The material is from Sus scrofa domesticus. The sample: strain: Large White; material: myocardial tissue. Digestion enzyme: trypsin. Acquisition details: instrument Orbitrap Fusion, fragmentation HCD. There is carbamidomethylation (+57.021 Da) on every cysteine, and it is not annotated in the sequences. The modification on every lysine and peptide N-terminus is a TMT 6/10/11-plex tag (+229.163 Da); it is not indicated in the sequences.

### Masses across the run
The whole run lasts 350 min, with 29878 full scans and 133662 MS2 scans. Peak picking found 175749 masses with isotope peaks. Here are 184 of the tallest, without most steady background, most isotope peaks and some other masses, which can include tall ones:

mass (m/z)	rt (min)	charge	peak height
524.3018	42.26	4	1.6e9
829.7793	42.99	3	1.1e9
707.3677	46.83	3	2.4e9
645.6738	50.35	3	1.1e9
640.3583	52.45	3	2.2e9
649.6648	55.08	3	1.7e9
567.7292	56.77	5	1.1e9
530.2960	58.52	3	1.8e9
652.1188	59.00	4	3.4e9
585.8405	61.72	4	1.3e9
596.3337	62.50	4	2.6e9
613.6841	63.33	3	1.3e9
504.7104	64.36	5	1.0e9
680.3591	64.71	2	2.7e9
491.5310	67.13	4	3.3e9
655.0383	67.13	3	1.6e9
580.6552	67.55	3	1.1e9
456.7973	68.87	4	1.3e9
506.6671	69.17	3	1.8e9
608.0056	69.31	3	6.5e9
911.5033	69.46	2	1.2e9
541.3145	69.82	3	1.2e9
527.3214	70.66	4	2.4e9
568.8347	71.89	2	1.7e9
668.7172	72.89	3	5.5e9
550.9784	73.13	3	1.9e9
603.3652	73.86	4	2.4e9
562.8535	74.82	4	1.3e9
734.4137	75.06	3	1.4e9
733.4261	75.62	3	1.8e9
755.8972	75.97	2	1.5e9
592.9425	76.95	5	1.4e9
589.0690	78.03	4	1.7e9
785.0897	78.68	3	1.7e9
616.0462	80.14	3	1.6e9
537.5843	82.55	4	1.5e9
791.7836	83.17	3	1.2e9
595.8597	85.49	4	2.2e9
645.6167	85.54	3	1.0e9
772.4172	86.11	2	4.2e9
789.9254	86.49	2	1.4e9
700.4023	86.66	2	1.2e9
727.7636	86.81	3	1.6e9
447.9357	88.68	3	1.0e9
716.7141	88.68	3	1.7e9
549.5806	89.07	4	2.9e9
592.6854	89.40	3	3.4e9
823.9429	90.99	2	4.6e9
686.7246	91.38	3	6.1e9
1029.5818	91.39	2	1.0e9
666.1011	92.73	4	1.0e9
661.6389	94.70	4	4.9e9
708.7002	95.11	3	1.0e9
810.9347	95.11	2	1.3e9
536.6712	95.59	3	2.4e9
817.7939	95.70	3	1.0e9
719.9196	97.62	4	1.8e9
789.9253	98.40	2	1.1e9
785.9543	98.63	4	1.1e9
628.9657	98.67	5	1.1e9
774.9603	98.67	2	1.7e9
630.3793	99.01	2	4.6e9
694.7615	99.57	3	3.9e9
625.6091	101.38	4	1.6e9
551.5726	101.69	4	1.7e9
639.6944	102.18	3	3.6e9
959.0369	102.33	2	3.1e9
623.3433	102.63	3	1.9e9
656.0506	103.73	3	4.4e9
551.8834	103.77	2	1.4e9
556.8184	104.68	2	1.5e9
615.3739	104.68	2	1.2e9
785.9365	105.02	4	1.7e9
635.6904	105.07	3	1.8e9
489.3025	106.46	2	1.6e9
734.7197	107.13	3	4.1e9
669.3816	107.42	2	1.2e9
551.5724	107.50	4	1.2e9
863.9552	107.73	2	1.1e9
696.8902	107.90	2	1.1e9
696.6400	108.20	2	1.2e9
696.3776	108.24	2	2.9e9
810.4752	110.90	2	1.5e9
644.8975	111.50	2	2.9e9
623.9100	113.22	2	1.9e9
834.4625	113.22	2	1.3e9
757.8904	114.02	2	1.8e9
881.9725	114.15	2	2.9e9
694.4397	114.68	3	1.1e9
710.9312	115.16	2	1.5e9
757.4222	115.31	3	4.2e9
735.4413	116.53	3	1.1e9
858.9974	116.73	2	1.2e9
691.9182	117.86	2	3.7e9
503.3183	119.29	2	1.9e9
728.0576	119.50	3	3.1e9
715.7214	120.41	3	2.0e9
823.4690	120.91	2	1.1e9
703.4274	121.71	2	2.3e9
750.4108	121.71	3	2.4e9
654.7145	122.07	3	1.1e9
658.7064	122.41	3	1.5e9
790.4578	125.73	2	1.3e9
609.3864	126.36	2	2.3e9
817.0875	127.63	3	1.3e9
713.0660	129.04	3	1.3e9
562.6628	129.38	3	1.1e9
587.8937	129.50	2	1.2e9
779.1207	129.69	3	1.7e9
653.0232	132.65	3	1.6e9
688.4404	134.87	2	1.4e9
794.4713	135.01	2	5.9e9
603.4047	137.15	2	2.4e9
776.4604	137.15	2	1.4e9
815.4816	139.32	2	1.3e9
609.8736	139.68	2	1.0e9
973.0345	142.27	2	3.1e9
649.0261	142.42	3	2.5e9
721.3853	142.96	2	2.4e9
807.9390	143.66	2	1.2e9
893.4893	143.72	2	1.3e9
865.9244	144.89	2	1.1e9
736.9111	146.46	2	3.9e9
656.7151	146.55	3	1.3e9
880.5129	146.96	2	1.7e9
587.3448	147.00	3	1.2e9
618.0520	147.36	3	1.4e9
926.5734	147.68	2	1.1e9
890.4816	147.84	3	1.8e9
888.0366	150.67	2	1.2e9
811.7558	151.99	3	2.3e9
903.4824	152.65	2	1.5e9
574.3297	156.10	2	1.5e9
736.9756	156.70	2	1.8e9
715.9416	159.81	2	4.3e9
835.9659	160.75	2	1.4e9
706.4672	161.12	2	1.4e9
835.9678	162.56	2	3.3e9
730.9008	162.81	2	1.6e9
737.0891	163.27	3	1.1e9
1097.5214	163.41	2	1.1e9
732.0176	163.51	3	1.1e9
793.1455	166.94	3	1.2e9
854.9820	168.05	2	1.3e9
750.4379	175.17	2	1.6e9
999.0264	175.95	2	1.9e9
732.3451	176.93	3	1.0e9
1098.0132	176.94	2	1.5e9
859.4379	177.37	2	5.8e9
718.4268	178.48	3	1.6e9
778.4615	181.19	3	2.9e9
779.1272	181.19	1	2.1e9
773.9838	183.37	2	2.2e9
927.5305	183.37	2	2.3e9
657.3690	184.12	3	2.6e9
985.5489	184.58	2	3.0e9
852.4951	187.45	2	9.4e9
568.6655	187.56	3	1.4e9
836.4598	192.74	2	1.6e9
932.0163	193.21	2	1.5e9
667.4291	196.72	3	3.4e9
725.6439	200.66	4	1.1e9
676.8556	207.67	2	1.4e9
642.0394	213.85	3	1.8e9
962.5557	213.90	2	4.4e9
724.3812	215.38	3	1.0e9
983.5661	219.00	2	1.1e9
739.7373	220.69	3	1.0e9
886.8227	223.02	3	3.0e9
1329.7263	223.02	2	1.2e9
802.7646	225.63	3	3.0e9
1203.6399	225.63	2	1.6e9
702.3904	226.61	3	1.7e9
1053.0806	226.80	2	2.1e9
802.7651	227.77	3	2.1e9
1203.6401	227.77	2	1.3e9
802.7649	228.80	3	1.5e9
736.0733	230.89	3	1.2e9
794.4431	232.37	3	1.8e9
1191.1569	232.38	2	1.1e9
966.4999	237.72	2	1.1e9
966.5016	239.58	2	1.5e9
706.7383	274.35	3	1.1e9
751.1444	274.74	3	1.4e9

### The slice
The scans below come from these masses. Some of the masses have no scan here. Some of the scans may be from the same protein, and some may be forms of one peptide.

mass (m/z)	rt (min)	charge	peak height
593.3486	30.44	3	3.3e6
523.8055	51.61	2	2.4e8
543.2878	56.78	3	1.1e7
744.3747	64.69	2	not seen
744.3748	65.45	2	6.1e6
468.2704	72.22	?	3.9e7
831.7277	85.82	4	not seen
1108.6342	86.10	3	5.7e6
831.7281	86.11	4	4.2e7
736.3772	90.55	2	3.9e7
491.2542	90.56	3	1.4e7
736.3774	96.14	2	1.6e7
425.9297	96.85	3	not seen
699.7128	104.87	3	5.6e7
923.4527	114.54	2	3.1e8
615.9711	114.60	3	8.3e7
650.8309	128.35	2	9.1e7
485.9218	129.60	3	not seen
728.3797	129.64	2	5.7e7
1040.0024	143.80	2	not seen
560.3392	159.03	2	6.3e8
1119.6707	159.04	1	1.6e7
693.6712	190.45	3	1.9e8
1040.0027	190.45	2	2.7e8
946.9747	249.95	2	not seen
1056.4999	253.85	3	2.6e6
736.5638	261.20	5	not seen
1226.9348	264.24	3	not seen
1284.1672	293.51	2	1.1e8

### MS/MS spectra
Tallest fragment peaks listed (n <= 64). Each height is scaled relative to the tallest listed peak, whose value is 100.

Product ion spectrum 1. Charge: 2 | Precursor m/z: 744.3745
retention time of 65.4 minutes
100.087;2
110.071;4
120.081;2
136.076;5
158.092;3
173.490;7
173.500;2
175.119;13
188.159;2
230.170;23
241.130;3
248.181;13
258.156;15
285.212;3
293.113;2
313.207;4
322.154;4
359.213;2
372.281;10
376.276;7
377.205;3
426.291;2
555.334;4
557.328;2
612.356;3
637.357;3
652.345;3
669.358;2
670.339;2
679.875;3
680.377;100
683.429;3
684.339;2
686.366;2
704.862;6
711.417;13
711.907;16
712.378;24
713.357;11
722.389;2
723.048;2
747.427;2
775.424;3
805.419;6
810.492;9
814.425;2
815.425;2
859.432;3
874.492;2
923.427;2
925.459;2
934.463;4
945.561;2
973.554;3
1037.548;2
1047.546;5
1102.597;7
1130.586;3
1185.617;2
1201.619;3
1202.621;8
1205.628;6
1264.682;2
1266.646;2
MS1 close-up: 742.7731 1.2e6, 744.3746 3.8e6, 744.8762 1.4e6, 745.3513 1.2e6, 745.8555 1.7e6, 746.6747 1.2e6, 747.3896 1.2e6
Proposed peptides:
* M[+15.9949]IEGVVYEM[+15.9949]R | 0.90
From: Myosin-binding protein C, cardiac-type (A0A8D0S2S8)
What each peak is: 136.076 is imm(Y); 158.092 is y1-NH3+; 175.119 is y1+; 230.170 is cleaved tag; 258.156 is y2-CH4SO+; 322.154 is y2+; 377.205 is b1+; 426.291 is b2-CH4SO+; 555.334 is b3-CH4SO+; 612.356 is b4-CH4SO+; 712.378 is parent-CH4SO++; 747.427 is a5+; 775.424 is b5+; 805.419 is y7-CH4SO+; 810.492 is b6-CH4SO+; 874.492 is b6+; 934.463 is y8-CH4SO+; 973.554 is b7-CH4SO+; 1037.548 is b7+; 1047.546 is y9-CH4SO+; 1102.597 is b8-CH4SO+

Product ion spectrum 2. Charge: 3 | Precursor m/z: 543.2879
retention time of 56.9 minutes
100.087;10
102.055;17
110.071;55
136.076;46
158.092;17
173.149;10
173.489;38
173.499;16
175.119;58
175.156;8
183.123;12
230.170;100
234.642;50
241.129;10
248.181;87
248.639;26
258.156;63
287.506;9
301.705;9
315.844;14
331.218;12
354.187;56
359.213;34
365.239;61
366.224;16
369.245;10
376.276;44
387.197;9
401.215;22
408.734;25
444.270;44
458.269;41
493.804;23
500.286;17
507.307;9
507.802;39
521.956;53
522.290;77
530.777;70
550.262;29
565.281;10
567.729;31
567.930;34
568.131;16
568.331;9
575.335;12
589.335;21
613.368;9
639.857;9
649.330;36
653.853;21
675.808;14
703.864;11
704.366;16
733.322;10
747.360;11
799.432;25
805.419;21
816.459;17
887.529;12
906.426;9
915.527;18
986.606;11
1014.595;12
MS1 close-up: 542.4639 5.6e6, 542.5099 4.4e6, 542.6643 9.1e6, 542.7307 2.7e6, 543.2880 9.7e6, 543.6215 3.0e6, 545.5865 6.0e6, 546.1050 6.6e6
Compared with scan 1, this peptide measures about 140.11 Da heavier. Recurring here: that scan's y1+. Moved by the same mass: scan 1's b5+ to 915.527 (b6+ here), b6+ to 1014.595 (b7+ here).
Proposed peptides:
* RMIEGVVYEM[+15.9949]R | 0.99
From: Myosin-binding protein C, cardiac-type (A0A8D0S2S8)
What each peak is: 102.055 is imm(E); 136.076 is imm(Y); 158.092 is y1-NH3+; 175.119 is y1+; 230.170 is cleaved tag; 258.156 is y2-CH4SO+; 387.197 is y3-CH4SO+; 408.734 is b5++; 458.269 is b6++; 500.286 is b2-NH3+; 507.802 is b7++; 521.956 is parent-CH4SO+++; 522.290 is parent-CH4SO+++ M+1; 550.262 is y4-CH4SO+; 589.335 is b8++; 613.368 is b3-NH3+; 649.330 is y5-CH4SO+; 653.853 is b9++; 799.432 is b5-NH3+; 805.419 is y7-CH4SO+; 816.459 is b5+; 887.529 is a6+; 915.527 is b6+; 986.606 is a7+; 1014.595 is b7+

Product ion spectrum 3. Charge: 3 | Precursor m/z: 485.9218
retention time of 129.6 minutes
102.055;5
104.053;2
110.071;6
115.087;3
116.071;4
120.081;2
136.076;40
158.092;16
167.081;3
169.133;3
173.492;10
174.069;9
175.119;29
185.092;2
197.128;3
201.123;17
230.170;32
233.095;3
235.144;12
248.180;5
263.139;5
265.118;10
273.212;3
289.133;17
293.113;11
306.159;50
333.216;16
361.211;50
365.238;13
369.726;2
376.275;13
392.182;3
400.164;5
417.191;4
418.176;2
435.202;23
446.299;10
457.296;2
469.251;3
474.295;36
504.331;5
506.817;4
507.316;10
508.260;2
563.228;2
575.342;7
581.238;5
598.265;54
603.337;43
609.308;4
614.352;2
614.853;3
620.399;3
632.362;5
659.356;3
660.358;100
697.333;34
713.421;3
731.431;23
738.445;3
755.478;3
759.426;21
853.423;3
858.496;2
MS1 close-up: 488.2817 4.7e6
Proposed peptides:
* MIEGVVYEMR | 0.99
From: Myosin-binding protein C, cardiac-type (A0A8D0S2S8)
What each peak is: 102.055 is imm(E); 104.053 is imm(M); 136.076 is imm(Y); 158.092 is y1-NH3+; 175.119 is y1+; 230.170 is cleaved tag; 235.144 is int(VY-CO); 263.139 is int(VY); 265.118 is int(YE-CO); 289.133 is y2-NH3+; 293.113 is int(YE); 306.159 is y2+; 333.216 is a1+; 361.211 is b1+; 392.182 is int(VYE); 417.191 is y3-H2O+; 418.176 is y3-NH3+; 435.202 is y3+; 446.299 is a2+; 474.295 is b2+; 575.342 is a3+; 581.238 is y4-NH3+; 598.265 is y4+; 603.337 is b3+; 632.362 is a4+; 660.358 is b4+; 697.333 is y5+; 731.431 is a5+; 759.426 is b5+; 853.423 is y7+; 858.496 is b6+

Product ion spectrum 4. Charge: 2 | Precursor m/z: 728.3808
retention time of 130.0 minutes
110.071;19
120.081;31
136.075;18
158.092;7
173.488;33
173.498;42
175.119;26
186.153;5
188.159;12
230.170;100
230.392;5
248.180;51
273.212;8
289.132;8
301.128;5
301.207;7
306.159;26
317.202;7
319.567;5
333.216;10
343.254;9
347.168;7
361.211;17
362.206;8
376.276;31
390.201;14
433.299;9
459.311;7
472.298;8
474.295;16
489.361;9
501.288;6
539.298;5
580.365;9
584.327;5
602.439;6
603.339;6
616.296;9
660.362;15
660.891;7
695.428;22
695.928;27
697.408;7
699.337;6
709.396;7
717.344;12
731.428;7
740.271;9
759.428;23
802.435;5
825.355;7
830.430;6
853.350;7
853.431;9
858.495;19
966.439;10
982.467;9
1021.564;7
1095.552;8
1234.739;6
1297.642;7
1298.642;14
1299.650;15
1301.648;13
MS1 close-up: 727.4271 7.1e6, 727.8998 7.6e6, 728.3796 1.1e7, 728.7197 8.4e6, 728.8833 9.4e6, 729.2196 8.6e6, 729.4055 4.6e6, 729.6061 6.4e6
The same neutral mass as scan 3, in a different charge state and at about the same time. Recurring here: scan 3's b2+, b3+, b4+, b5+, b6+, y1+, y2+ and y7+.
Proposed peptides:
* MIEGVVYEMR | 0.99
From: Myosin-binding protein C, cardiac-type (A0A8D0S2S8)
What each peak is: 136.075 is imm(Y); 158.092 is y1-NH3+; 175.119 is y1+; 230.170 is cleaved tag; 289.132 is y2-NH3+; 306.159 is y2+; 333.216 is a1+; 361.211 is b1+; 362.206 is int(VVY); 474.295 is b2+; 603.339 is b3+; 660.362 is b4+; 731.428 is a5+; 759.428 is b5+; 853.431 is y7+; 858.495 is b6+; 982.467 is y8+; 1021.564 is b7+; 1095.552 is y9+

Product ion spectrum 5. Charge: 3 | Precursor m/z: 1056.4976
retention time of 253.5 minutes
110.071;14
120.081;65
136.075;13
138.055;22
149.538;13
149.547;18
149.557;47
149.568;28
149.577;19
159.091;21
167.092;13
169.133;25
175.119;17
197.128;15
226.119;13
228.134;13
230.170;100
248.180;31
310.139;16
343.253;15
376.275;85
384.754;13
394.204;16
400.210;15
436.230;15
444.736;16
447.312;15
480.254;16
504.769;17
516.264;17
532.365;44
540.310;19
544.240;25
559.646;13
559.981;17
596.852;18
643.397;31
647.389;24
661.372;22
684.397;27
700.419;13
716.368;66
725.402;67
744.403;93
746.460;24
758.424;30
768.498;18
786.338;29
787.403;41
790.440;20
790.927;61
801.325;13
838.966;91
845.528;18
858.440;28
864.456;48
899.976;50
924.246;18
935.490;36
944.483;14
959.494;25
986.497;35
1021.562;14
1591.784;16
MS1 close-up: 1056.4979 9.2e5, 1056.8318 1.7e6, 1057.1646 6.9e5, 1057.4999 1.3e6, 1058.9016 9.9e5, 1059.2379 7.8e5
Proposed peptides:
* ISNVGEDSCTVQWEPPAYDGGQPVLGY | 0.60
From: Myosin-binding protein C, cardiac-type (A0A8D0S2S8), if the peptide is right
What each peak is: 136.075 is imm(Y); 159.091 is imm(W); 230.170 is cleaved tag; 343.253 is b1+; 643.397 is b4+; 700.419 is b5+; 716.368 is y7-NH3+; 944.483 is b7+

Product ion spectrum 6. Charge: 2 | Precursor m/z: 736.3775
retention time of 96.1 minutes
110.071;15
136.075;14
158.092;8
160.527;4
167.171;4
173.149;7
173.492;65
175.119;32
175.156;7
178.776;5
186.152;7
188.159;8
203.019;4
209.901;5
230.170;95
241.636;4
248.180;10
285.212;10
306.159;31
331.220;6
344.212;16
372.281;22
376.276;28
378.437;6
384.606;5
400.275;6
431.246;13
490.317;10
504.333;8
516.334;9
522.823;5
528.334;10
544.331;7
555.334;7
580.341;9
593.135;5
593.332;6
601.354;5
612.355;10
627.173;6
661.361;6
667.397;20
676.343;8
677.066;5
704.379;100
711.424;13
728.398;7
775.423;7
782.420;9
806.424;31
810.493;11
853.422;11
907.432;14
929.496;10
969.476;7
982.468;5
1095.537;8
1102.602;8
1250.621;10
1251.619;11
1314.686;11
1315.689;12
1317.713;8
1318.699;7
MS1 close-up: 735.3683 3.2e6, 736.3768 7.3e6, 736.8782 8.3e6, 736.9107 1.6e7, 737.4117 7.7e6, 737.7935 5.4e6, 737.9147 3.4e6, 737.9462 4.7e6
Against scan 1, this peptide measures about 15.99 Da lighter. Shared peaks include that scan's b5+ and y1+. Shifted by that mass: scan 1's y2+ to 306.159.
Proposed peptides:
* M[+15.9949]IEGVVYEMR | 0.90
From: Myosin-binding protein C, cardiac-type (A0A8D0S2S8)
What each peak is: 136.075 is imm(Y); 158.092 is y1-NH3+; 175.119 is y1+; 230.170 is cleaved tag; 306.159 is y2+; 555.334 is b3-CH4SO+; 612.355 is b4-CH4SO+; 676.343 is b4+; 704.379 is parent-CH4SO++; 711.424 is b5-CH4SO+; 775.423 is b5+; 810.493 is b6-CH4SO+; 853.422 is y7+; 982.468 is y8+; 1095.537 is y9+; 1102.602 is b8-CH4SO+
Further peaks fit a co-eluting peptide: NSLFDYQK (2+), giving 376.276 is y1+; 431.246 is b2+; 504.333 is y2+; 544.331 is b3+; 667.397 is y3+; 782.420 is y4+; 806.424 is b5+; 929.496 is y5+

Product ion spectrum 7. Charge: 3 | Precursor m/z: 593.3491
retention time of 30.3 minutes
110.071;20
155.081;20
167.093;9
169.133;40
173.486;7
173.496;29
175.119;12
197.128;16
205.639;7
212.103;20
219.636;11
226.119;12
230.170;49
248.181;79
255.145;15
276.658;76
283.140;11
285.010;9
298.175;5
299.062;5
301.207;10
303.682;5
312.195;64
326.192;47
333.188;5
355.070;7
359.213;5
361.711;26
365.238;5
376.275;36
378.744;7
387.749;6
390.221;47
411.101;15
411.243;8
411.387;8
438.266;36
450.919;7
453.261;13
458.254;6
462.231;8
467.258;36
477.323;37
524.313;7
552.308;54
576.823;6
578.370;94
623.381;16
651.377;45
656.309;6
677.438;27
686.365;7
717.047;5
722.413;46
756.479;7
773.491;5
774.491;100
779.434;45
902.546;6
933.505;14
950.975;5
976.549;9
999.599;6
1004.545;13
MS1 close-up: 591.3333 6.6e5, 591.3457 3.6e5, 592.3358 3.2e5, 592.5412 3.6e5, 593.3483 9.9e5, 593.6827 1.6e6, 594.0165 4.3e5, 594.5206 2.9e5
Proposed peptides:
* AHNVAGPGAPVTTK | 0.99
From: Myosin-binding protein C, cardiac-type (A0A8D0S2S8)
What each peak is: 110.071 is imm(H); 155.081 is int(GP); 169.133 is int(PV-CO); 197.128 is int(PV); 212.103 is int(GPG); 219.636 is b2++; 226.119 is int(AGP); 230.170 is cleaved tag; 276.658 is b3++; 283.140 is int(AGPG); 298.175 is int(PVT); 301.207 is b1+; 326.192 is b4++; 361.711 is b5++; 376.275 is y1+; 378.744 is y5-H2O++; 387.749 is y5++; 390.221 is b6++; 438.266 is b2+; 458.254 is b8-H2O++; 467.258 is b8++; 477.323 is y2+; 524.313 is a3+; 552.308 is b3+; 578.370 is y3+; 623.381 is a4+; 651.377 is b4+; 677.438 is y4+; 722.413 is b5+; 756.479 is y5-H2O+; 774.491 is y5+; 779.434 is b6+; 902.546 is y7+; 933.505 is b8+; 976.549 is a9+; 999.599 is y8+; 1004.545 is b9+

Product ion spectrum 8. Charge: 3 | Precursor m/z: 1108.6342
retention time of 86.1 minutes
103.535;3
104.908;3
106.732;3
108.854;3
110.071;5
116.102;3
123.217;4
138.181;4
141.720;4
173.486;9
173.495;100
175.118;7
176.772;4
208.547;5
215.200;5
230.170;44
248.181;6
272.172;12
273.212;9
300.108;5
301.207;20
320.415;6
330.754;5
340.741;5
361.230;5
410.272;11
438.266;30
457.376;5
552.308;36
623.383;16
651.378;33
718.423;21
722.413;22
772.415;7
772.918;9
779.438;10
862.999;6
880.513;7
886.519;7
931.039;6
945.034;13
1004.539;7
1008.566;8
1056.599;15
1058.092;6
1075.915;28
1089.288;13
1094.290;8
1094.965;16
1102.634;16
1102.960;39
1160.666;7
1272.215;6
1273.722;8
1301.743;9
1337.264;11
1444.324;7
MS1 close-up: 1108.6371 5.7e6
Relative to scan 7, the neutral mass is about 1545.86 Da heavier. Shared peaks include scan 7's b1+, b2+, b3+, b4+, b5+, b6+ and b9+.
Proposed peptides:
* AHNVAGPGAPVTTKEPVTVQEILQRPR | 0.90
From: Myosin-binding protein C, cardiac-type (A0A8D0S2S8)
What each peak is: 110.071 is imm(H); 175.118 is y1+; 230.170 is cleaved tag; 272.172 is y2+; 273.212 is a1+; 301.207 is b1+; 410.272 is a2+; 438.266 is b2+; 552.308 is b3+; 623.383 is a4+; 651.378 is b4+; 718.423 is y12++; 722.413 is b5+; 779.438 is b6+; 880.513 is b14++; 945.034 is b15++; 1004.539 is b9+; 1008.566 is y26+++; 1102.634 is parent-H2O+++; 1102.960 is parent-NH3+++; 1301.743 is y22++; 1337.264 is y23++

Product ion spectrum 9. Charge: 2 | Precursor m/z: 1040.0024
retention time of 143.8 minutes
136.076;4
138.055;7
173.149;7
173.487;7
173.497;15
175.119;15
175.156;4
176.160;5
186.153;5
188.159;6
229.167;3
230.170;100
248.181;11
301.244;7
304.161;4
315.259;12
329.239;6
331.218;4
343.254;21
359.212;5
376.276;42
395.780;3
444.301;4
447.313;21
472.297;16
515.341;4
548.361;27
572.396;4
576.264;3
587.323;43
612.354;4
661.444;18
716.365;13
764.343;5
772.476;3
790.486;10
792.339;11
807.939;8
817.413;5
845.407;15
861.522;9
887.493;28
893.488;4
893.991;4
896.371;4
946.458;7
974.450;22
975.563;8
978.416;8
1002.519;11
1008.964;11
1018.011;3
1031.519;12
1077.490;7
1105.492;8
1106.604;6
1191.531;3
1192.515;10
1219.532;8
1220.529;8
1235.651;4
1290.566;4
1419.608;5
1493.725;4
Proposed peptides:
* EGCSEWVDALQGLTER | 0.99
From: Myosin-binding protein C, cardiac-type (A0A8D0S2S8)
What each peak is: 175.119 is y1+; 230.170 is cleaved tag; 304.161 is y2+; 331.218 is a1+; 359.212 is b1+; 576.264 is b3+; 764.343 is a5+; 792.339 is b5+; 887.493 is y8+; 978.416 is b6+; 1002.519 is y9+; 1077.490 is b7+; 1192.515 is b8+
Further peaks fit a co-eluting peptide: LEDEEEMNAELTAK (2+), giving 376.276 is y1+; 447.313 is y2+; 472.297 is b2+; 548.361 is y3+; 587.323 is b3+; 661.444 is y4+; 716.365 is b4+; 790.486 is y5+; 845.407 is b5+; 861.522 is y6+; 974.450 is b6+; 975.563 is y7+; 1105.492 is b7+; 1106.604 is y8+; 1219.532 is b8+; 1235.651 is y9+; 1290.566 is b9+; 1419.608 is b10+; 1493.725 is y11+

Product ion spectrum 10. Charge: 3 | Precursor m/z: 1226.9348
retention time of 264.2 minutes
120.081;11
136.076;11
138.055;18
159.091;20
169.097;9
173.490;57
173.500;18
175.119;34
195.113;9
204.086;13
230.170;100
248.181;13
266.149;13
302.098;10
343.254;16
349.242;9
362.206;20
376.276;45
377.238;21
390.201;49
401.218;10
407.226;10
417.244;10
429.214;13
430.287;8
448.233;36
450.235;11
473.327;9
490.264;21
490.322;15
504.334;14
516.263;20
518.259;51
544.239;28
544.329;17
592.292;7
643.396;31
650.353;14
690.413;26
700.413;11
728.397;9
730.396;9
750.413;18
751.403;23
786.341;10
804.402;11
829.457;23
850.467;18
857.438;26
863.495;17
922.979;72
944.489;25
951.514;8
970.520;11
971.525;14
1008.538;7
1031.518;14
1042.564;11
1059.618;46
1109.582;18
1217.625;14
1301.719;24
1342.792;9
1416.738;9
Proposed peptides:
* ISNVGEDSCTVQWEPPAYDGGQPVLGYILER | 0.99
From: Myosin-binding protein C, cardiac-type (A0A8D0S2S8)
What each peak is: 136.076 is imm(Y); 159.091 is imm(W); 175.119 is y1+; 230.170 is cleaved tag; 266.149 is int(PPA); 302.098 is int(GED); 343.254 is b1+; 417.244 is y3+; 429.214 is int(PPAY); 430.287 is b2+; 544.239 is int(PPAYD); 544.329 is b3+; 643.396 is b4+; 700.413 is b5+; 750.413 is y6+; 829.457 is b6+; 863.495 is y7+; 922.979 is y17++; 944.489 is b7+; 1031.518 is b8+; 1059.618 is y9+; 1301.719 is y12+; 1416.738 is y13+

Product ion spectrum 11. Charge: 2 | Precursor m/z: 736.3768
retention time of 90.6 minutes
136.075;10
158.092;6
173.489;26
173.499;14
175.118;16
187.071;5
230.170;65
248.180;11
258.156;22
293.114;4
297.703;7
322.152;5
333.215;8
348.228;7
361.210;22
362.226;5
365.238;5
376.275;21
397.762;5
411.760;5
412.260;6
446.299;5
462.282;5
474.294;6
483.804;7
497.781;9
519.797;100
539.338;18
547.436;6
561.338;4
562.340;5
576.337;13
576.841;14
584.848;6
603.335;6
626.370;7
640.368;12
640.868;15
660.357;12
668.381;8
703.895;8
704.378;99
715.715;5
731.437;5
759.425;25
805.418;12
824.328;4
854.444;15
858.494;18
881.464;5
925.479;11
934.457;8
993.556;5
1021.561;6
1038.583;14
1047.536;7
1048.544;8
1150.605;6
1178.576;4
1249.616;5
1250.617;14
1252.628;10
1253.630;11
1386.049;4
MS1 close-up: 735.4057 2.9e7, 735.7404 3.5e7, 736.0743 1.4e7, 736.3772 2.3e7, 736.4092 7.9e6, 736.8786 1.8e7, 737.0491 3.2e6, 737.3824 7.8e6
Against scan 1, the neutral mass is about 16.00 Da lighter. Shared peaks include that scan's y1+ and y2+. Moved by the same mass: that scan's b1+ to 361.210, b5+ to 759.425, b6+ to 858.494, b7+ to 1021.561.
Proposed peptides:
* MIEGVVYEM[+15.9949]R | 0.99
From: Myosin-binding protein C, cardiac-type (A0A8D0S2S8)
What each peak is: 136.075 is imm(Y); 158.092 is y1-NH3+; 175.118 is y1+; 230.170 is cleaved tag; 258.156 is y2-CH4SO+; 322.152 is y2+; 333.215 is a1+; 361.210 is b1+; 446.299 is a2+; 474.294 is b2+; 603.335 is b3+; 660.357 is b4+; 704.378 is parent-CH4SO++; 759.425 is b5+; 805.418 is y7-CH4SO+; 858.494 is b6+; 934.457 is y8-CH4SO+; 993.556 is a7+; 1021.561 is b7+; 1150.605 is b8+

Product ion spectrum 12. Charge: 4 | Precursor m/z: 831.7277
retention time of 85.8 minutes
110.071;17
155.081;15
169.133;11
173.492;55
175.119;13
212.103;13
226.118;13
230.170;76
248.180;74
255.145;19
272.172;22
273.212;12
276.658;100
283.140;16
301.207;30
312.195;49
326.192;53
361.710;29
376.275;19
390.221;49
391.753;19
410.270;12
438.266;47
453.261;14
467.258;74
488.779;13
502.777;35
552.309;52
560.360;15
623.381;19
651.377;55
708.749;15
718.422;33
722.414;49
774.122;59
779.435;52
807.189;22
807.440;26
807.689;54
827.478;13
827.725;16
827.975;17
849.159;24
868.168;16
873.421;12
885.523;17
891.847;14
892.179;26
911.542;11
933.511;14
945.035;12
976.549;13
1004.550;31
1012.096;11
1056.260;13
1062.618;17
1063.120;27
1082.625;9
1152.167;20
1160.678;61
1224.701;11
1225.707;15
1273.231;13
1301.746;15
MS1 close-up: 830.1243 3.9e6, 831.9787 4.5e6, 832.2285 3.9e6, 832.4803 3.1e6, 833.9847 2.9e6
Same neutral mass as scan 8, in a different charge state and at about the same time. The peaks in common include scan 8's b5+, b6+, b9+, b15++, y1+, y2+, y12++ and y22++.
Proposed peptides:
* AHNVAGPGAPVTTKEPVTVQEILQRPR | 0.99
From: Myosin-binding protein C, cardiac-type (A0A8D0S2S8)
What each peak is: 110.071 is imm(H); 155.081 is int(GP); 175.119 is y1+; 212.103 is int(GPG); 226.118 is int(AGP); 230.170 is cleaved tag; 255.145 is y2-NH3+; 272.172 is y2+; 273.212 is a1+; 276.658 is b3++; 283.140 is int(AGPG); 301.207 is b1+; 326.192 is b4++; 361.710 is b5++; 390.221 is b6++; 391.753 is y6++; 410.270 is a2+; 438.266 is b2+; 467.258 is b8++; 502.777 is b9++; 552.309 is b3+; 560.360 is int(TTK); 623.381 is a4+; 651.377 is b4+; 708.749 is y16+++; 718.422 is y12++; 722.414 is b5+; 774.122 is y18+++; 779.435 is b6+; 827.478 is parent-NH3++++; 827.725 is parent-NH3++++ M+1; 827.975 is parent-NH3++++ M+2; 849.159 is y21+++; 868.168 is y22+++; 885.523 is int(PVTTKE); 891.847 is y23+++; 892.179 is y23+++ M+1; 911.542 is y7+; 933.511 is b8+; 945.035 is b15++; 976.549 is a9+; 1004.550 is b9+; 1012.096 is y15++; 1062.618 is y16++; 1063.120 is y16++ M+1; 1152.167 is y18-NH3++; 1160.678 is y18++; 1224.701 is y20++; 1273.231 is y21++; 1301.746 is y22++

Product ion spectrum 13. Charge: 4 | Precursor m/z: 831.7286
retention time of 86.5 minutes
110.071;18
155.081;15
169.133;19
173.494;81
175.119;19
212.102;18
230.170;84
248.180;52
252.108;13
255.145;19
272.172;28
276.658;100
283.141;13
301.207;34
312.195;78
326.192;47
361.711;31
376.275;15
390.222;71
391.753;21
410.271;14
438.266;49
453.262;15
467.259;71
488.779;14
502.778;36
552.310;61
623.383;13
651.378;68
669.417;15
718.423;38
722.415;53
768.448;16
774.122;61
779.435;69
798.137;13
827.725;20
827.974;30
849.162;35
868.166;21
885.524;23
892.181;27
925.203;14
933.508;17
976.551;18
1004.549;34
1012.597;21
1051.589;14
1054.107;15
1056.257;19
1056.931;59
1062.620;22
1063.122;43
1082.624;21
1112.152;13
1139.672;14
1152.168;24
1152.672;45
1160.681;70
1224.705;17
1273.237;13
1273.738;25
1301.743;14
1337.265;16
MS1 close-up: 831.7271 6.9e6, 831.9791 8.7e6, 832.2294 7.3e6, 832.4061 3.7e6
The same precursor as scan 12. Shared peaks include that scan's y16++, y18++, y18+++, y20++, y21++, y21+++, y22++ and y22+++.
Proposed peptides:
* AHNVAGPGAPVTTKEPVTVQEILQRPR | 0.99
From: Myosin-binding protein C, cardiac-type (A0A8D0S2S8)
What each peak is: 110.071 is imm(H); 155.081 is int(GP); 175.119 is y1+; 212.102 is int(GPG); 230.170 is cleaved tag; 252.108 is int(HN); 255.145 is y2-NH3+; 272.172 is y2+; 276.658 is b3++; 283.141 is int(AGPG); 301.207 is b1+; 326.192 is b4++; 361.711 is b5++; 390.222 is b6++; 391.753 is y6++; 410.271 is a2+; 438.266 is b2+; 467.259 is b8++; 502.778 is b9++; 552.310 is b3+; 623.383 is a4+; 651.378 is b4+; 669.417 is y5+; 718.423 is y12++; 722.415 is b5+; 774.122 is y18+++; 779.435 is b6+; 849.162 is y21+++; 868.166 is y22+++; 885.524 is int(PVTTKE); 933.508 is b8+; 976.551 is a9+; 1004.549 is b9+; 1054.107 is y16-NH3++; 1062.620 is y16++; 1063.122 is y16++ M+1; 1112.152 is y17++; 1152.168 is y18-NH3++; 1152.672 is y18-NH3++ M+1; 1160.681 is y18++; 1224.705 is y20++; 1273.237 is y21++; 1273.738 is y21++ M+1; 1301.743 is y22++; 1337.265 is y23++

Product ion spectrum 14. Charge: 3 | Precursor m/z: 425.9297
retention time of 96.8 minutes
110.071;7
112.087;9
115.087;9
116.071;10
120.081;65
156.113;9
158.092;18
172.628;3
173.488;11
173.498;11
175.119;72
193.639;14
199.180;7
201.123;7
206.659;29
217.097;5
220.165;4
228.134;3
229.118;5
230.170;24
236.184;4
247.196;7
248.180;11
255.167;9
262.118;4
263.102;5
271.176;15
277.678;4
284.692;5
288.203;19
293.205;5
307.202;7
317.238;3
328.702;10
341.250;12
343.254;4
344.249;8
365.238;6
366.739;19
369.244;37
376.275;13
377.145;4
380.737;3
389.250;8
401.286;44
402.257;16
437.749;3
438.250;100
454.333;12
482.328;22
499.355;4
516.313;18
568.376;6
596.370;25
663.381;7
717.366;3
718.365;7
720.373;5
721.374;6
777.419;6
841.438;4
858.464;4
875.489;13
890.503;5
Proposed peptides:
* RLNFDLLR | 0.99
From: Myosin-binding protein C, cardiac-type (A0A8D0S2S8)
What each peak is: 112.087 is imm(R-NH3); 120.081 is imm(F); 158.092 is y1-NH3+; 175.119 is y1+; 193.639 is b1++; 201.123 is int(DL-CO); 228.134 is int(LN); 229.118 is int(DL); 230.170 is cleaved tag; 262.118 is int(NF); 263.102 is int(FD); 271.176 is y2-NH3+; 288.203 is y2+; 307.202 is b3++; 377.145 is int(NFD); 380.737 is b4++; 401.286 is y3+; 438.250 is b5++; 482.328 is b2-NH3+; 499.355 is b2+; 516.313 is y4+; 596.370 is b3-NH3+; 663.381 is y5+; 777.419 is y6+; 858.464 is b5-NH3+; 875.489 is b5+; 890.503 is y7+

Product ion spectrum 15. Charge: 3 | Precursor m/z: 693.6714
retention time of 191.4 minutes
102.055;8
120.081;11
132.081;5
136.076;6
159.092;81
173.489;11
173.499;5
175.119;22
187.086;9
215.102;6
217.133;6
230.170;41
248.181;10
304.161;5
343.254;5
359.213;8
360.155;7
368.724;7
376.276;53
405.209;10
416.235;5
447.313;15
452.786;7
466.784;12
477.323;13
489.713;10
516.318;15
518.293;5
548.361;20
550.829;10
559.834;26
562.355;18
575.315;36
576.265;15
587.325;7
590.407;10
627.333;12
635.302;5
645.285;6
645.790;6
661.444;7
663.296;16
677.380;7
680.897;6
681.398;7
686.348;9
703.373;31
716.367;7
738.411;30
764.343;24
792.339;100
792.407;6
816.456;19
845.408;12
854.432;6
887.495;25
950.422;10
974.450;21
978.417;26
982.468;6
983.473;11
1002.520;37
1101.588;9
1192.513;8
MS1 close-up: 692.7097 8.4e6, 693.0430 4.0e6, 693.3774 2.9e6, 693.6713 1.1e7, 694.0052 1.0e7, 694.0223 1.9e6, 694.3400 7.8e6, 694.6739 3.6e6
The same neutral mass as scan 9, at another charge, but 48 min later. The peaks in common include scan 9's b3+, b5+, b6+, b8+, y1+, y2+, y8+ and y9+.
Proposed peptides:
* EGCSEWVDALQGLTER | 0.99
From: Myosin-binding protein C, cardiac-type (A0A8D0S2S8)
What each peak is: 102.055 is imm(E); 159.092 is imm(W); 175.119 is y1+; 215.102 is int(VD); 230.170 is cleaved tag; 304.161 is y2+; 359.213 is b1+; 405.209 is y3+; 416.235 is b2+; 518.293 is y4+; 575.315 is y5+; 576.265 is b3+; 635.302 is a4+; 645.285 is b4-H2O+; 663.296 is b4+; 686.348 is y6-NH3+; 703.373 is y6+; 764.343 is a5+; 792.339 is b5+; 816.456 is y7+; 887.495 is y8+; 950.422 is a6+; 978.417 is b6+; 1002.520 is y9+; 1101.588 is y10+; 1192.513 is b8+

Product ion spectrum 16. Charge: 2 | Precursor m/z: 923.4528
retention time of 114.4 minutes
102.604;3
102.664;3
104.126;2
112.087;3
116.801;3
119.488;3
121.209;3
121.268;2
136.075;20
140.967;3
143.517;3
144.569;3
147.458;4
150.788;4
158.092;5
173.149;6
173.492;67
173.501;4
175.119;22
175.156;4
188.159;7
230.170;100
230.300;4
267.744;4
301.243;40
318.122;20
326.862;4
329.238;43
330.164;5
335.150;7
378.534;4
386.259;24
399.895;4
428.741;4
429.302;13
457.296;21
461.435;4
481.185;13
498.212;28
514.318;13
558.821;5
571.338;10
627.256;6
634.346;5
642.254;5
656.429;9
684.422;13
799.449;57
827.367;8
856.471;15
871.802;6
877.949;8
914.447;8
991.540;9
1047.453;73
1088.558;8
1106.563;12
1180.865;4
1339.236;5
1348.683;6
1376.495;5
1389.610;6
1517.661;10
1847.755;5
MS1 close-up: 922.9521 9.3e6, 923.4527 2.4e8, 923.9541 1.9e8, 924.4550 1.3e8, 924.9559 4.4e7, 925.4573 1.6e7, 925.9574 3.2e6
Proposed peptides:
* VGAGGLDGYSLEYCR | 0.99
From: Myosin-binding protein C, cardiac-type (A0A8D0S2S8)
What each peak is: 112.087 is imm(R-NH3); 136.075 is imm(Y); 158.092 is y1-NH3+; 175.119 is y1+; 230.170 is cleaved tag; 301.243 is a1+; 318.122 is y2-NH3+; 329.238 is b1+; 330.164 is int(SLE); 335.150 is y2+; 386.259 is b2+; 429.302 is a3+; 457.296 is b3+; 481.185 is y3-NH3+; 498.212 is y3+; 514.318 is b4+; 571.338 is b5+; 627.256 is y4+; 656.429 is a6+; 684.422 is b6+; 799.449 is b7+; 827.367 is y6+; 856.471 is b8+; 914.447 is parent-H2O++; 1047.453 is y8+; 1088.558 is b10-H2O+; 1106.563 is b10+; 1348.683 is b12+; 1389.610 is y12+; 1517.661 is y14+

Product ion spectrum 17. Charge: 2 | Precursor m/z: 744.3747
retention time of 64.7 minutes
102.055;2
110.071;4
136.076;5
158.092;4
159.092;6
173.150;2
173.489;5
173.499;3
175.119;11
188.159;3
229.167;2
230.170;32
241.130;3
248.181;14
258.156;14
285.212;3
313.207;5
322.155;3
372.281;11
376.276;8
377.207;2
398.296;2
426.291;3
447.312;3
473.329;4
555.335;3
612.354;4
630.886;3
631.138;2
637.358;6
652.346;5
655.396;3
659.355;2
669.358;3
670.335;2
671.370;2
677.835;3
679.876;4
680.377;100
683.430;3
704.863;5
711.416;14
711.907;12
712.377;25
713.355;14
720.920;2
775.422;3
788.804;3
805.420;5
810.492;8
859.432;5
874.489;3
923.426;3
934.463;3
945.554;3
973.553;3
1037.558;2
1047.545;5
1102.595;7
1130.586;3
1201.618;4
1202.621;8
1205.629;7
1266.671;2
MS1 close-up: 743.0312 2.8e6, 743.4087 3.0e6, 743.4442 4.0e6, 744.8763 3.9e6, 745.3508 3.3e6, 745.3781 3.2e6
Same precursor as scan 1. Recurring here: that scan's b1+, b5+, b6+, b7+, y1+ and y2+.
Proposed peptides:
* M[+15.9949]IEGVVYEM[+15.9949]R | 0.90
From: Myosin-binding protein C, cardiac-type (A0A8D0S2S8)
What each peak is: 102.055 is imm(E); 136.076 is imm(Y); 158.092 is y1-NH3+; 175.119 is y1+; 230.170 is cleaved tag; 258.156 is y2-CH4SO+; 322.155 is y2+; 377.207 is b1+; 426.291 is b2-CH4SO+; 555.335 is b3-CH4SO+; 612.354 is b4-CH4SO+; 712.377 is parent-CH4SO++; 775.422 is b5+; 805.420 is y7-CH4SO+; 810.492 is b6-CH4SO+; 874.489 is b6+; 934.463 is y8-CH4SO+; 973.553 is b7-CH4SO+; 1037.558 is b7+; 1047.545 is y9-CH4SO+; 1102.595 is b8-CH4SO+

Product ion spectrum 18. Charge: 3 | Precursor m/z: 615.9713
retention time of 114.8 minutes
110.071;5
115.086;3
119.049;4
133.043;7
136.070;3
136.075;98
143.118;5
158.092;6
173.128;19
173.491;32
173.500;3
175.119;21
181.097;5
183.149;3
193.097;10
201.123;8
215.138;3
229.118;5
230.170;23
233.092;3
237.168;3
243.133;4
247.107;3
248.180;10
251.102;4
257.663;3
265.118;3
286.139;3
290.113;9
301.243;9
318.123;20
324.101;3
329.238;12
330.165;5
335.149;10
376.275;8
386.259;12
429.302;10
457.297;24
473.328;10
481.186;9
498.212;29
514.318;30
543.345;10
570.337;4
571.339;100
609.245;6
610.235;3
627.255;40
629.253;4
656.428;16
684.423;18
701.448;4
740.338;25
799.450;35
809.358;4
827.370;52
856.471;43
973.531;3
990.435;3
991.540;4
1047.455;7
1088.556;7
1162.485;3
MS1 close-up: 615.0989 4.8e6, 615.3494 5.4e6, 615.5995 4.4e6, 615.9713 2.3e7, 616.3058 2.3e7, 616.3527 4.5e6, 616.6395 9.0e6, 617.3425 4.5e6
Same neutral mass as scan 16, in a different charge state and at about the same time. Shared peaks include scan 16's b7+, b8+, y1+, y2+, y3+, y4+, y6+ and y8+.
Proposed peptides:
* VGAGGLDGYSLEYCR | 0.99
From: Myosin-binding protein C, cardiac-type (A0A8D0S2S8)
What each peak is: 133.043 is imm(C(cam)); 136.075 is imm(Y); 158.092 is y1-NH3+; 173.128 is int(SL-CO); 175.119 is y1+; 201.123 is int(SL); 215.138 is int(LE-CO); 229.118 is int(LD); 230.170 is cleaved tag; 233.092 is int(YS-H2O); 243.133 is int(LE); 251.102 is int(YS); 286.139 is int(GLD); 301.243 is a1+; 318.123 is y2-NH3+; 324.101 is int(YC); 329.238 is b1+; 330.165 is int(SLE); 335.149 is y2+; 386.259 is b2+; 429.302 is a3+; 457.297 is b3+; 481.186 is y3-NH3+; 498.212 is y3+; 514.318 is b4+; 543.345 is a5+; 571.339 is b5+; 609.245 is y4-H2O+; 627.255 is y4+; 656.428 is a6+; 684.423 is b6+; 740.338 is y5+; 799.450 is b7+; 809.358 is y6-H2O+; 827.370 is y6+; 856.471 is b8+; 990.435 is y7+; 1047.455 is y8+; 1088.556 is b10-H2O+; 1162.485 is y9+

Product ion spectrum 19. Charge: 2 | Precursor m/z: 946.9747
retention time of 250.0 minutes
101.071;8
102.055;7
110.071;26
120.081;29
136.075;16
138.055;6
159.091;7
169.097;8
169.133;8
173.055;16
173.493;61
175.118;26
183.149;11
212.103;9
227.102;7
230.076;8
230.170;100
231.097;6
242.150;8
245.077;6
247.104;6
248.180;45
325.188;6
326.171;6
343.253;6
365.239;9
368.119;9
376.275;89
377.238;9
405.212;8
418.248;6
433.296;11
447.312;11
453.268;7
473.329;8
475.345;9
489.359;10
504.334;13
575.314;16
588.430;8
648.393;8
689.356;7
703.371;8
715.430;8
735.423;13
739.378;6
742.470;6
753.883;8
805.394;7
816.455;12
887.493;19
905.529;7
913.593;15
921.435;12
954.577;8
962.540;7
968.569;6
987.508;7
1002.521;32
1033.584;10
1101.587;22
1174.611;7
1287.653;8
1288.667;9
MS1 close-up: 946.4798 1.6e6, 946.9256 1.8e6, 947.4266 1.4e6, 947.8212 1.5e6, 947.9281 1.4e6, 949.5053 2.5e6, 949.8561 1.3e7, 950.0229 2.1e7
Compared with scan 9, the neutral mass is about 186.06 Da lighter. Recurring here: scan 9's y1+, y8+ and y9+.
Proposed peptides:
* CSEWVDALQGLTER | 0.99
From: Myosin-binding protein C, cardiac-type (A0A8D0S2S8)
What each peak is: 101.071 is imm(Q); 102.055 is imm(E); 159.091 is imm(W); 175.118 is y1+; 230.170 is cleaved tag; 405.212 is y3+; 575.314 is y5+; 703.371 is y6+; 816.455 is y7+; 887.493 is y8+; 1002.521 is y9+; 1101.587 is y10+

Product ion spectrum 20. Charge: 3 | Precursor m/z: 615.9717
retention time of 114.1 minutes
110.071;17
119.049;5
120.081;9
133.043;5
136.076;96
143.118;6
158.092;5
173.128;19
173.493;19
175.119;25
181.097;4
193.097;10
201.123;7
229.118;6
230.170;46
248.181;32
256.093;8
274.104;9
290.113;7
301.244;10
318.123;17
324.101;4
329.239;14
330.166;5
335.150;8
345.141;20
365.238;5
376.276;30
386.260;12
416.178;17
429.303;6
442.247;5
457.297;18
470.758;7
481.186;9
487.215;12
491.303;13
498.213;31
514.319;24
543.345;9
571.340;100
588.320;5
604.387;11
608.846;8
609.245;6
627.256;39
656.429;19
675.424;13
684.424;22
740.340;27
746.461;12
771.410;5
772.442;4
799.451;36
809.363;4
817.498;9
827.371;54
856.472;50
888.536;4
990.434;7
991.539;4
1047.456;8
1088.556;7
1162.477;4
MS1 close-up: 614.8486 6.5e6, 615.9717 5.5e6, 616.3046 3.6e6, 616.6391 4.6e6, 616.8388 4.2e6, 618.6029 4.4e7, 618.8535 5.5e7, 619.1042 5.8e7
The same precursor as scan 18. Recurring here: scan 18's y2+, y3+, y4+, y5+, y6+, y7+, y8+ and y9+.
Proposed peptides:
* VGAGGLDGYSLEYCR | 0.99
From: Myosin-binding protein C, cardiac-type (A0A8D0S2S8)
What each peak is: 133.043 is imm(C(cam)); 136.076 is imm(Y); 158.092 is y1-NH3+; 173.128 is int(SL-CO); 175.119 is y1+; 201.123 is int(SL); 229.118 is int(LD); 230.170 is cleaved tag; 301.244 is a1+; 318.123 is y2-NH3+; 324.101 is int(YC); 329.239 is b1+; 330.166 is int(SLE); 335.150 is y2+; 386.260 is b2+; 429.303 is a3+; 457.297 is b3+; 481.186 is y3-NH3+; 498.213 is y3+; 514.319 is b4+; 543.345 is a5+; 571.340 is b5+; 609.245 is y4-H2O+; 627.256 is y4+; 656.429 is a6+; 684.424 is b6+; 740.340 is y5+; 799.451 is b7+; 809.363 is y6-H2O+; 827.371 is y6+; 856.472 is b8+; 990.434 is y7+; 1047.456 is y8+; 1088.556 is b10-H2O+; 1162.477 is y9+

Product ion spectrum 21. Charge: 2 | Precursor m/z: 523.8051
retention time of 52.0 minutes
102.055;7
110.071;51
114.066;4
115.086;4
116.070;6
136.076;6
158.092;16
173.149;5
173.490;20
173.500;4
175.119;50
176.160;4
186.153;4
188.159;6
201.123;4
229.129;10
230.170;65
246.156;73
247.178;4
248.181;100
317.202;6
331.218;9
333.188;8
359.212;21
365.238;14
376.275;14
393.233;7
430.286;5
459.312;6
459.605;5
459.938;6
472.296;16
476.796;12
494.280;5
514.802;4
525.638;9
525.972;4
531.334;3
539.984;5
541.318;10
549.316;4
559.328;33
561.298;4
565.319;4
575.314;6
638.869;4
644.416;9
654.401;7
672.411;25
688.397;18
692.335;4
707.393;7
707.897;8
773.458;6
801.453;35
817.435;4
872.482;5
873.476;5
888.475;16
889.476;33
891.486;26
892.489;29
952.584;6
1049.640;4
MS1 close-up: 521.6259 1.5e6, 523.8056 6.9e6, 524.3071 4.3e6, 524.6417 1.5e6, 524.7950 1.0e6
Proposed peptides:
* ELSLEAR | 0.95
From: Myosin-binding protein C, cardiac-type (A0A8D0S2S8)
What each peak is: 102.055 is imm(E); 158.092 is y1-NH3+; 175.119 is y1+; 229.129 is y2-NH3+; 230.170 is cleaved tag; 246.156 is y2+; 331.218 is a1+; 359.212 is b1+; 472.296 is b2+; 514.802 is parent-H2O++; 531.334 is a3+; 541.318 is b3-H2O+; 559.328 is b3+; 575.314 is y5+; 644.416 is a4+; 654.401 is b4-H2O+; 672.411 is b4+; 688.397 is y6+; 773.458 is a5+; 801.453 is b5+

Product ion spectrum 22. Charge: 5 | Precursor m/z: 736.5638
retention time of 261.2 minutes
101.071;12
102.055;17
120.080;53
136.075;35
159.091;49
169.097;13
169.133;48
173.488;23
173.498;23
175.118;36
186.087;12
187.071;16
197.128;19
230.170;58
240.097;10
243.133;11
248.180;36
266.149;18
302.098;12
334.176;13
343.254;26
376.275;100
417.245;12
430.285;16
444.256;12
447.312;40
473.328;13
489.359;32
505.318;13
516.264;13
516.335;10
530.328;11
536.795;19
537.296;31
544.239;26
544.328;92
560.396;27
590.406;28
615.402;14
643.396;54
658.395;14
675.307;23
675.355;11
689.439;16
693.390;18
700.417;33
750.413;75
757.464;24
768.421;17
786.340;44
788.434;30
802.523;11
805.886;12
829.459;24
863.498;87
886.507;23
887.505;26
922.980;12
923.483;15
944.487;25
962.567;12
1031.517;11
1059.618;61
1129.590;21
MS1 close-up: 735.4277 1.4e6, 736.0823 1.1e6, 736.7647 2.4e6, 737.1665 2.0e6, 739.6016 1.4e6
Same neutral mass as scan 10, in a different charge state, but 3 min earlier. Recurring here: scan 10's b7+, b8+, y1+, y3+, y6+, y7+, y9+ and y17++.
Proposed peptides:
* ISNVGEDSCTVQWEPPAYDGGQPVLGYILER | 0.99
From: Myosin-binding protein C, cardiac-type (A0A8D0S2S8)
What each peak is: 101.071 is imm(Q); 102.055 is imm(E); 136.075 is imm(Y); 159.091 is imm(W); 169.097 is int(PA); 169.133 is int(PV-CO); 175.118 is y1+; 186.087 is int(GQ); 187.071 is int(GE); 197.128 is int(PV); 230.170 is cleaved tag; 243.133 is int(LE); 266.149 is int(PPA); 302.098 is int(GED); 334.176 is int(LGY); 343.254 is b1+; 417.245 is y3+; 430.285 is b2+; 516.335 is a3+; 530.328 is y4+; 544.239 is int(PPAYD); 544.328 is b3+; 615.402 is a4+; 643.396 is b4+; 693.390 is y5+; 700.417 is b5+; 750.413 is y6+; 829.459 is b6+; 863.498 is y7+; 922.980 is y17++; 923.483 is y17++ M+1; 944.487 is b7+; 962.567 is y8+; 1031.517 is b8+; 1059.618 is y9+

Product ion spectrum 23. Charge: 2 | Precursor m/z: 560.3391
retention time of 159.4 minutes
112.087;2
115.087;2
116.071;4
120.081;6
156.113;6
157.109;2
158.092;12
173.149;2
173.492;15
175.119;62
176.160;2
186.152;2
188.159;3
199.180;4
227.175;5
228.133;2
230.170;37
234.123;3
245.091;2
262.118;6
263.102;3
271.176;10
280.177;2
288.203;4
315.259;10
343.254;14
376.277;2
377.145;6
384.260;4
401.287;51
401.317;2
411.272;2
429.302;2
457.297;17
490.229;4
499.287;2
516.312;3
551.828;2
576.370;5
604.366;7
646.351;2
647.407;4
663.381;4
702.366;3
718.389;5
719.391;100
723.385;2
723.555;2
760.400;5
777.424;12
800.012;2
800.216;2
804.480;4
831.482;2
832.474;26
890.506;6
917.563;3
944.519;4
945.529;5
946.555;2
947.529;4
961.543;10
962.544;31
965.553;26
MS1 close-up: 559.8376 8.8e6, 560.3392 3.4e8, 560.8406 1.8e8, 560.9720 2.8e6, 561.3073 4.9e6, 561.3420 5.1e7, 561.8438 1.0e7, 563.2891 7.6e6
Compared with scan 14, the neutral mass is about 156.10 Da lighter. The peaks in common include scan 14's y1+, y2+, y3+, y4+, y5+ and y6+. Moved by the same mass: that scan's b2+ to 343.254 (b1+ here), b5+ to 719.391 (b4+ here).
Proposed peptides:
* LNFDLLR | 0.99
From: Myosin-binding protein C, cardiac-type (A0A8D0S2S8)
What each peak is: 112.087 is imm(R-NH3); 120.081 is imm(F); 157.109 is y1-H2O+; 158.092 is y1-NH3+; 175.119 is y1+; 199.180 is int(LL-CO); 227.175 is int(LL); 230.170 is cleaved tag; 234.123 is int(NF-CO); 262.118 is int(NF); 263.102 is int(FD); 271.176 is y2-NH3+; 288.203 is y2+; 315.259 is a1+; 343.254 is b1+; 377.145 is int(NFD); 384.260 is y3-NH3+; 401.287 is y3+; 429.302 is a2+; 457.297 is b2+; 490.229 is int(NFDL); 499.287 is y4-NH3+; 516.312 is y4+; 551.828 is parent-NH3++; 576.370 is a3+; 604.366 is b3+; 646.351 is y5-NH3+; 663.381 is y5+; 702.366 is b4-NH3+; 719.391 is b4+; 760.400 is y6-NH3+; 777.424 is y6+; 804.480 is a5+; 832.474 is b5+

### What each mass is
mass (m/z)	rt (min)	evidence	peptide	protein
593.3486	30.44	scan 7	AHNVAGPGAPVTTK	Myosin-binding protein C, cardiac-type (A0A8D0S2S8)
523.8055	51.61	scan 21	ELSLEAR	Myosin-binding protein C, cardiac-type (A0A8D0S2S8)
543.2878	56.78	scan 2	RMIEGVVYEM[+15.9949]R	Myosin-binding protein C, cardiac-type (A0A8D0S2S8)
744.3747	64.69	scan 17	M[+15.9949]IEGVVYEM[+15.9949]R	Myosin-binding protein C, cardiac-type (A0A8D0S2S8)
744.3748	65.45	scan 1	M[+15.9949]IEGVVYEM[+15.9949]R	Myosin-binding protein C, cardiac-type (A0A8D0S2S8)
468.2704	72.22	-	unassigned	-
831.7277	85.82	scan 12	AHNVAGPGAPVTTKEPVTVQEILQRPR	Myosin-binding protein C, cardiac-type (A0A8D0S2S8)
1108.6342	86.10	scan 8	AHNVAGPGAPVTTKEPVTVQEILQRPR	Myosin-binding protein C, cardiac-type (A0A8D0S2S8)
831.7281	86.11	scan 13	AHNVAGPGAPVTTKEPVTVQEILQRPR	Myosin-binding protein C, cardiac-type (A0A8D0S2S8)
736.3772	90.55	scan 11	MIEGVVYEM[+15.9949]R	Myosin-binding protein C, cardiac-type (A0A8D0S2S8)
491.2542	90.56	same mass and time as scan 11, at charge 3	MIEGVVYEM[+15.9949]R	Myosin-binding protein C, cardiac-type (A0A8D0S2S8)
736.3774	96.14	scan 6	M[+15.9949]IEGVVYEMR	Myosin-binding protein C, cardiac-type (A0A8D0S2S8)
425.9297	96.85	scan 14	RLNFDLLR	Myosin-binding protein C, cardiac-type (A0A8D0S2S8)
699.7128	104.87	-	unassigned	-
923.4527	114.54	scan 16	VGAGGLDGYSLEYCR	Myosin-binding protein C, cardiac-type (A0A8D0S2S8)
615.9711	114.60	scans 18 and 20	VGAGGLDGYSLEYCR	Myosin-binding protein C, cardiac-type (A0A8D0S2S8)
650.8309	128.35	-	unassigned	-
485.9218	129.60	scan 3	MIEGVVYEMR	Myosin-binding protein C, cardiac-type (A0A8D0S2S8)
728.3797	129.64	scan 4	MIEGVVYEMR	Myosin-binding protein C, cardiac-type (A0A8D0S2S8)
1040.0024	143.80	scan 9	EGCSEWVDALQGLTER	Myosin-binding protein C, cardiac-type (A0A8D0S2S8)
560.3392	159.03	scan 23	LNFDLLR	Myosin-binding protein C, cardiac-type (A0A8D0S2S8)
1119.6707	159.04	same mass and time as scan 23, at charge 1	LNFDLLR	Myosin-binding protein C, cardiac-type (A0A8D0S2S8)
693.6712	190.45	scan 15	EGCSEWVDALQGLTER	Myosin-binding protein C, cardiac-type (A0A8D0S2S8)
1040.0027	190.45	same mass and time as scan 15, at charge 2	EGCSEWVDALQGLTER	Myosin-binding protein C, cardiac-type (A0A8D0S2S8)
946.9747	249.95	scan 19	CSEWVDALQGLTER	Myosin-binding protein C, cardiac-type (A0A8D0S2S8)
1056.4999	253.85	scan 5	ISNVGEDSCTVQWEPPAYDGGQPVLGY (uncertain)	Myosin-binding protein C, cardiac-type (A0A8D0S2S8), if the peptide is right
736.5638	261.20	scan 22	ISNVGEDSCTVQWEPPAYDGGQPVLGYILER	Myosin-binding protein C, cardiac-type (A0A8D0S2S8)
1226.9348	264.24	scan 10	ISNVGEDSCTVQWEPPAYDGGQPVLGYILER	Myosin-binding protein C, cardiac-type (A0A8D0S2S8)
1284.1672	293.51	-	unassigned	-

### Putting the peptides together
- Scans 1, 2, 3, 4, 6, 7, 8, 9, 10, 11, 12, 13, 14, 15, 16, 17, 18, 19, 20, 21, 22 and 23: 11 peptides of Myosin-binding protein C, cardiac-type (A0A8D0S2S8). These scans cover residues 780-810, 820-845, 896-926 and 946-972 of its 1274 residues. Scan 5 may belong here too.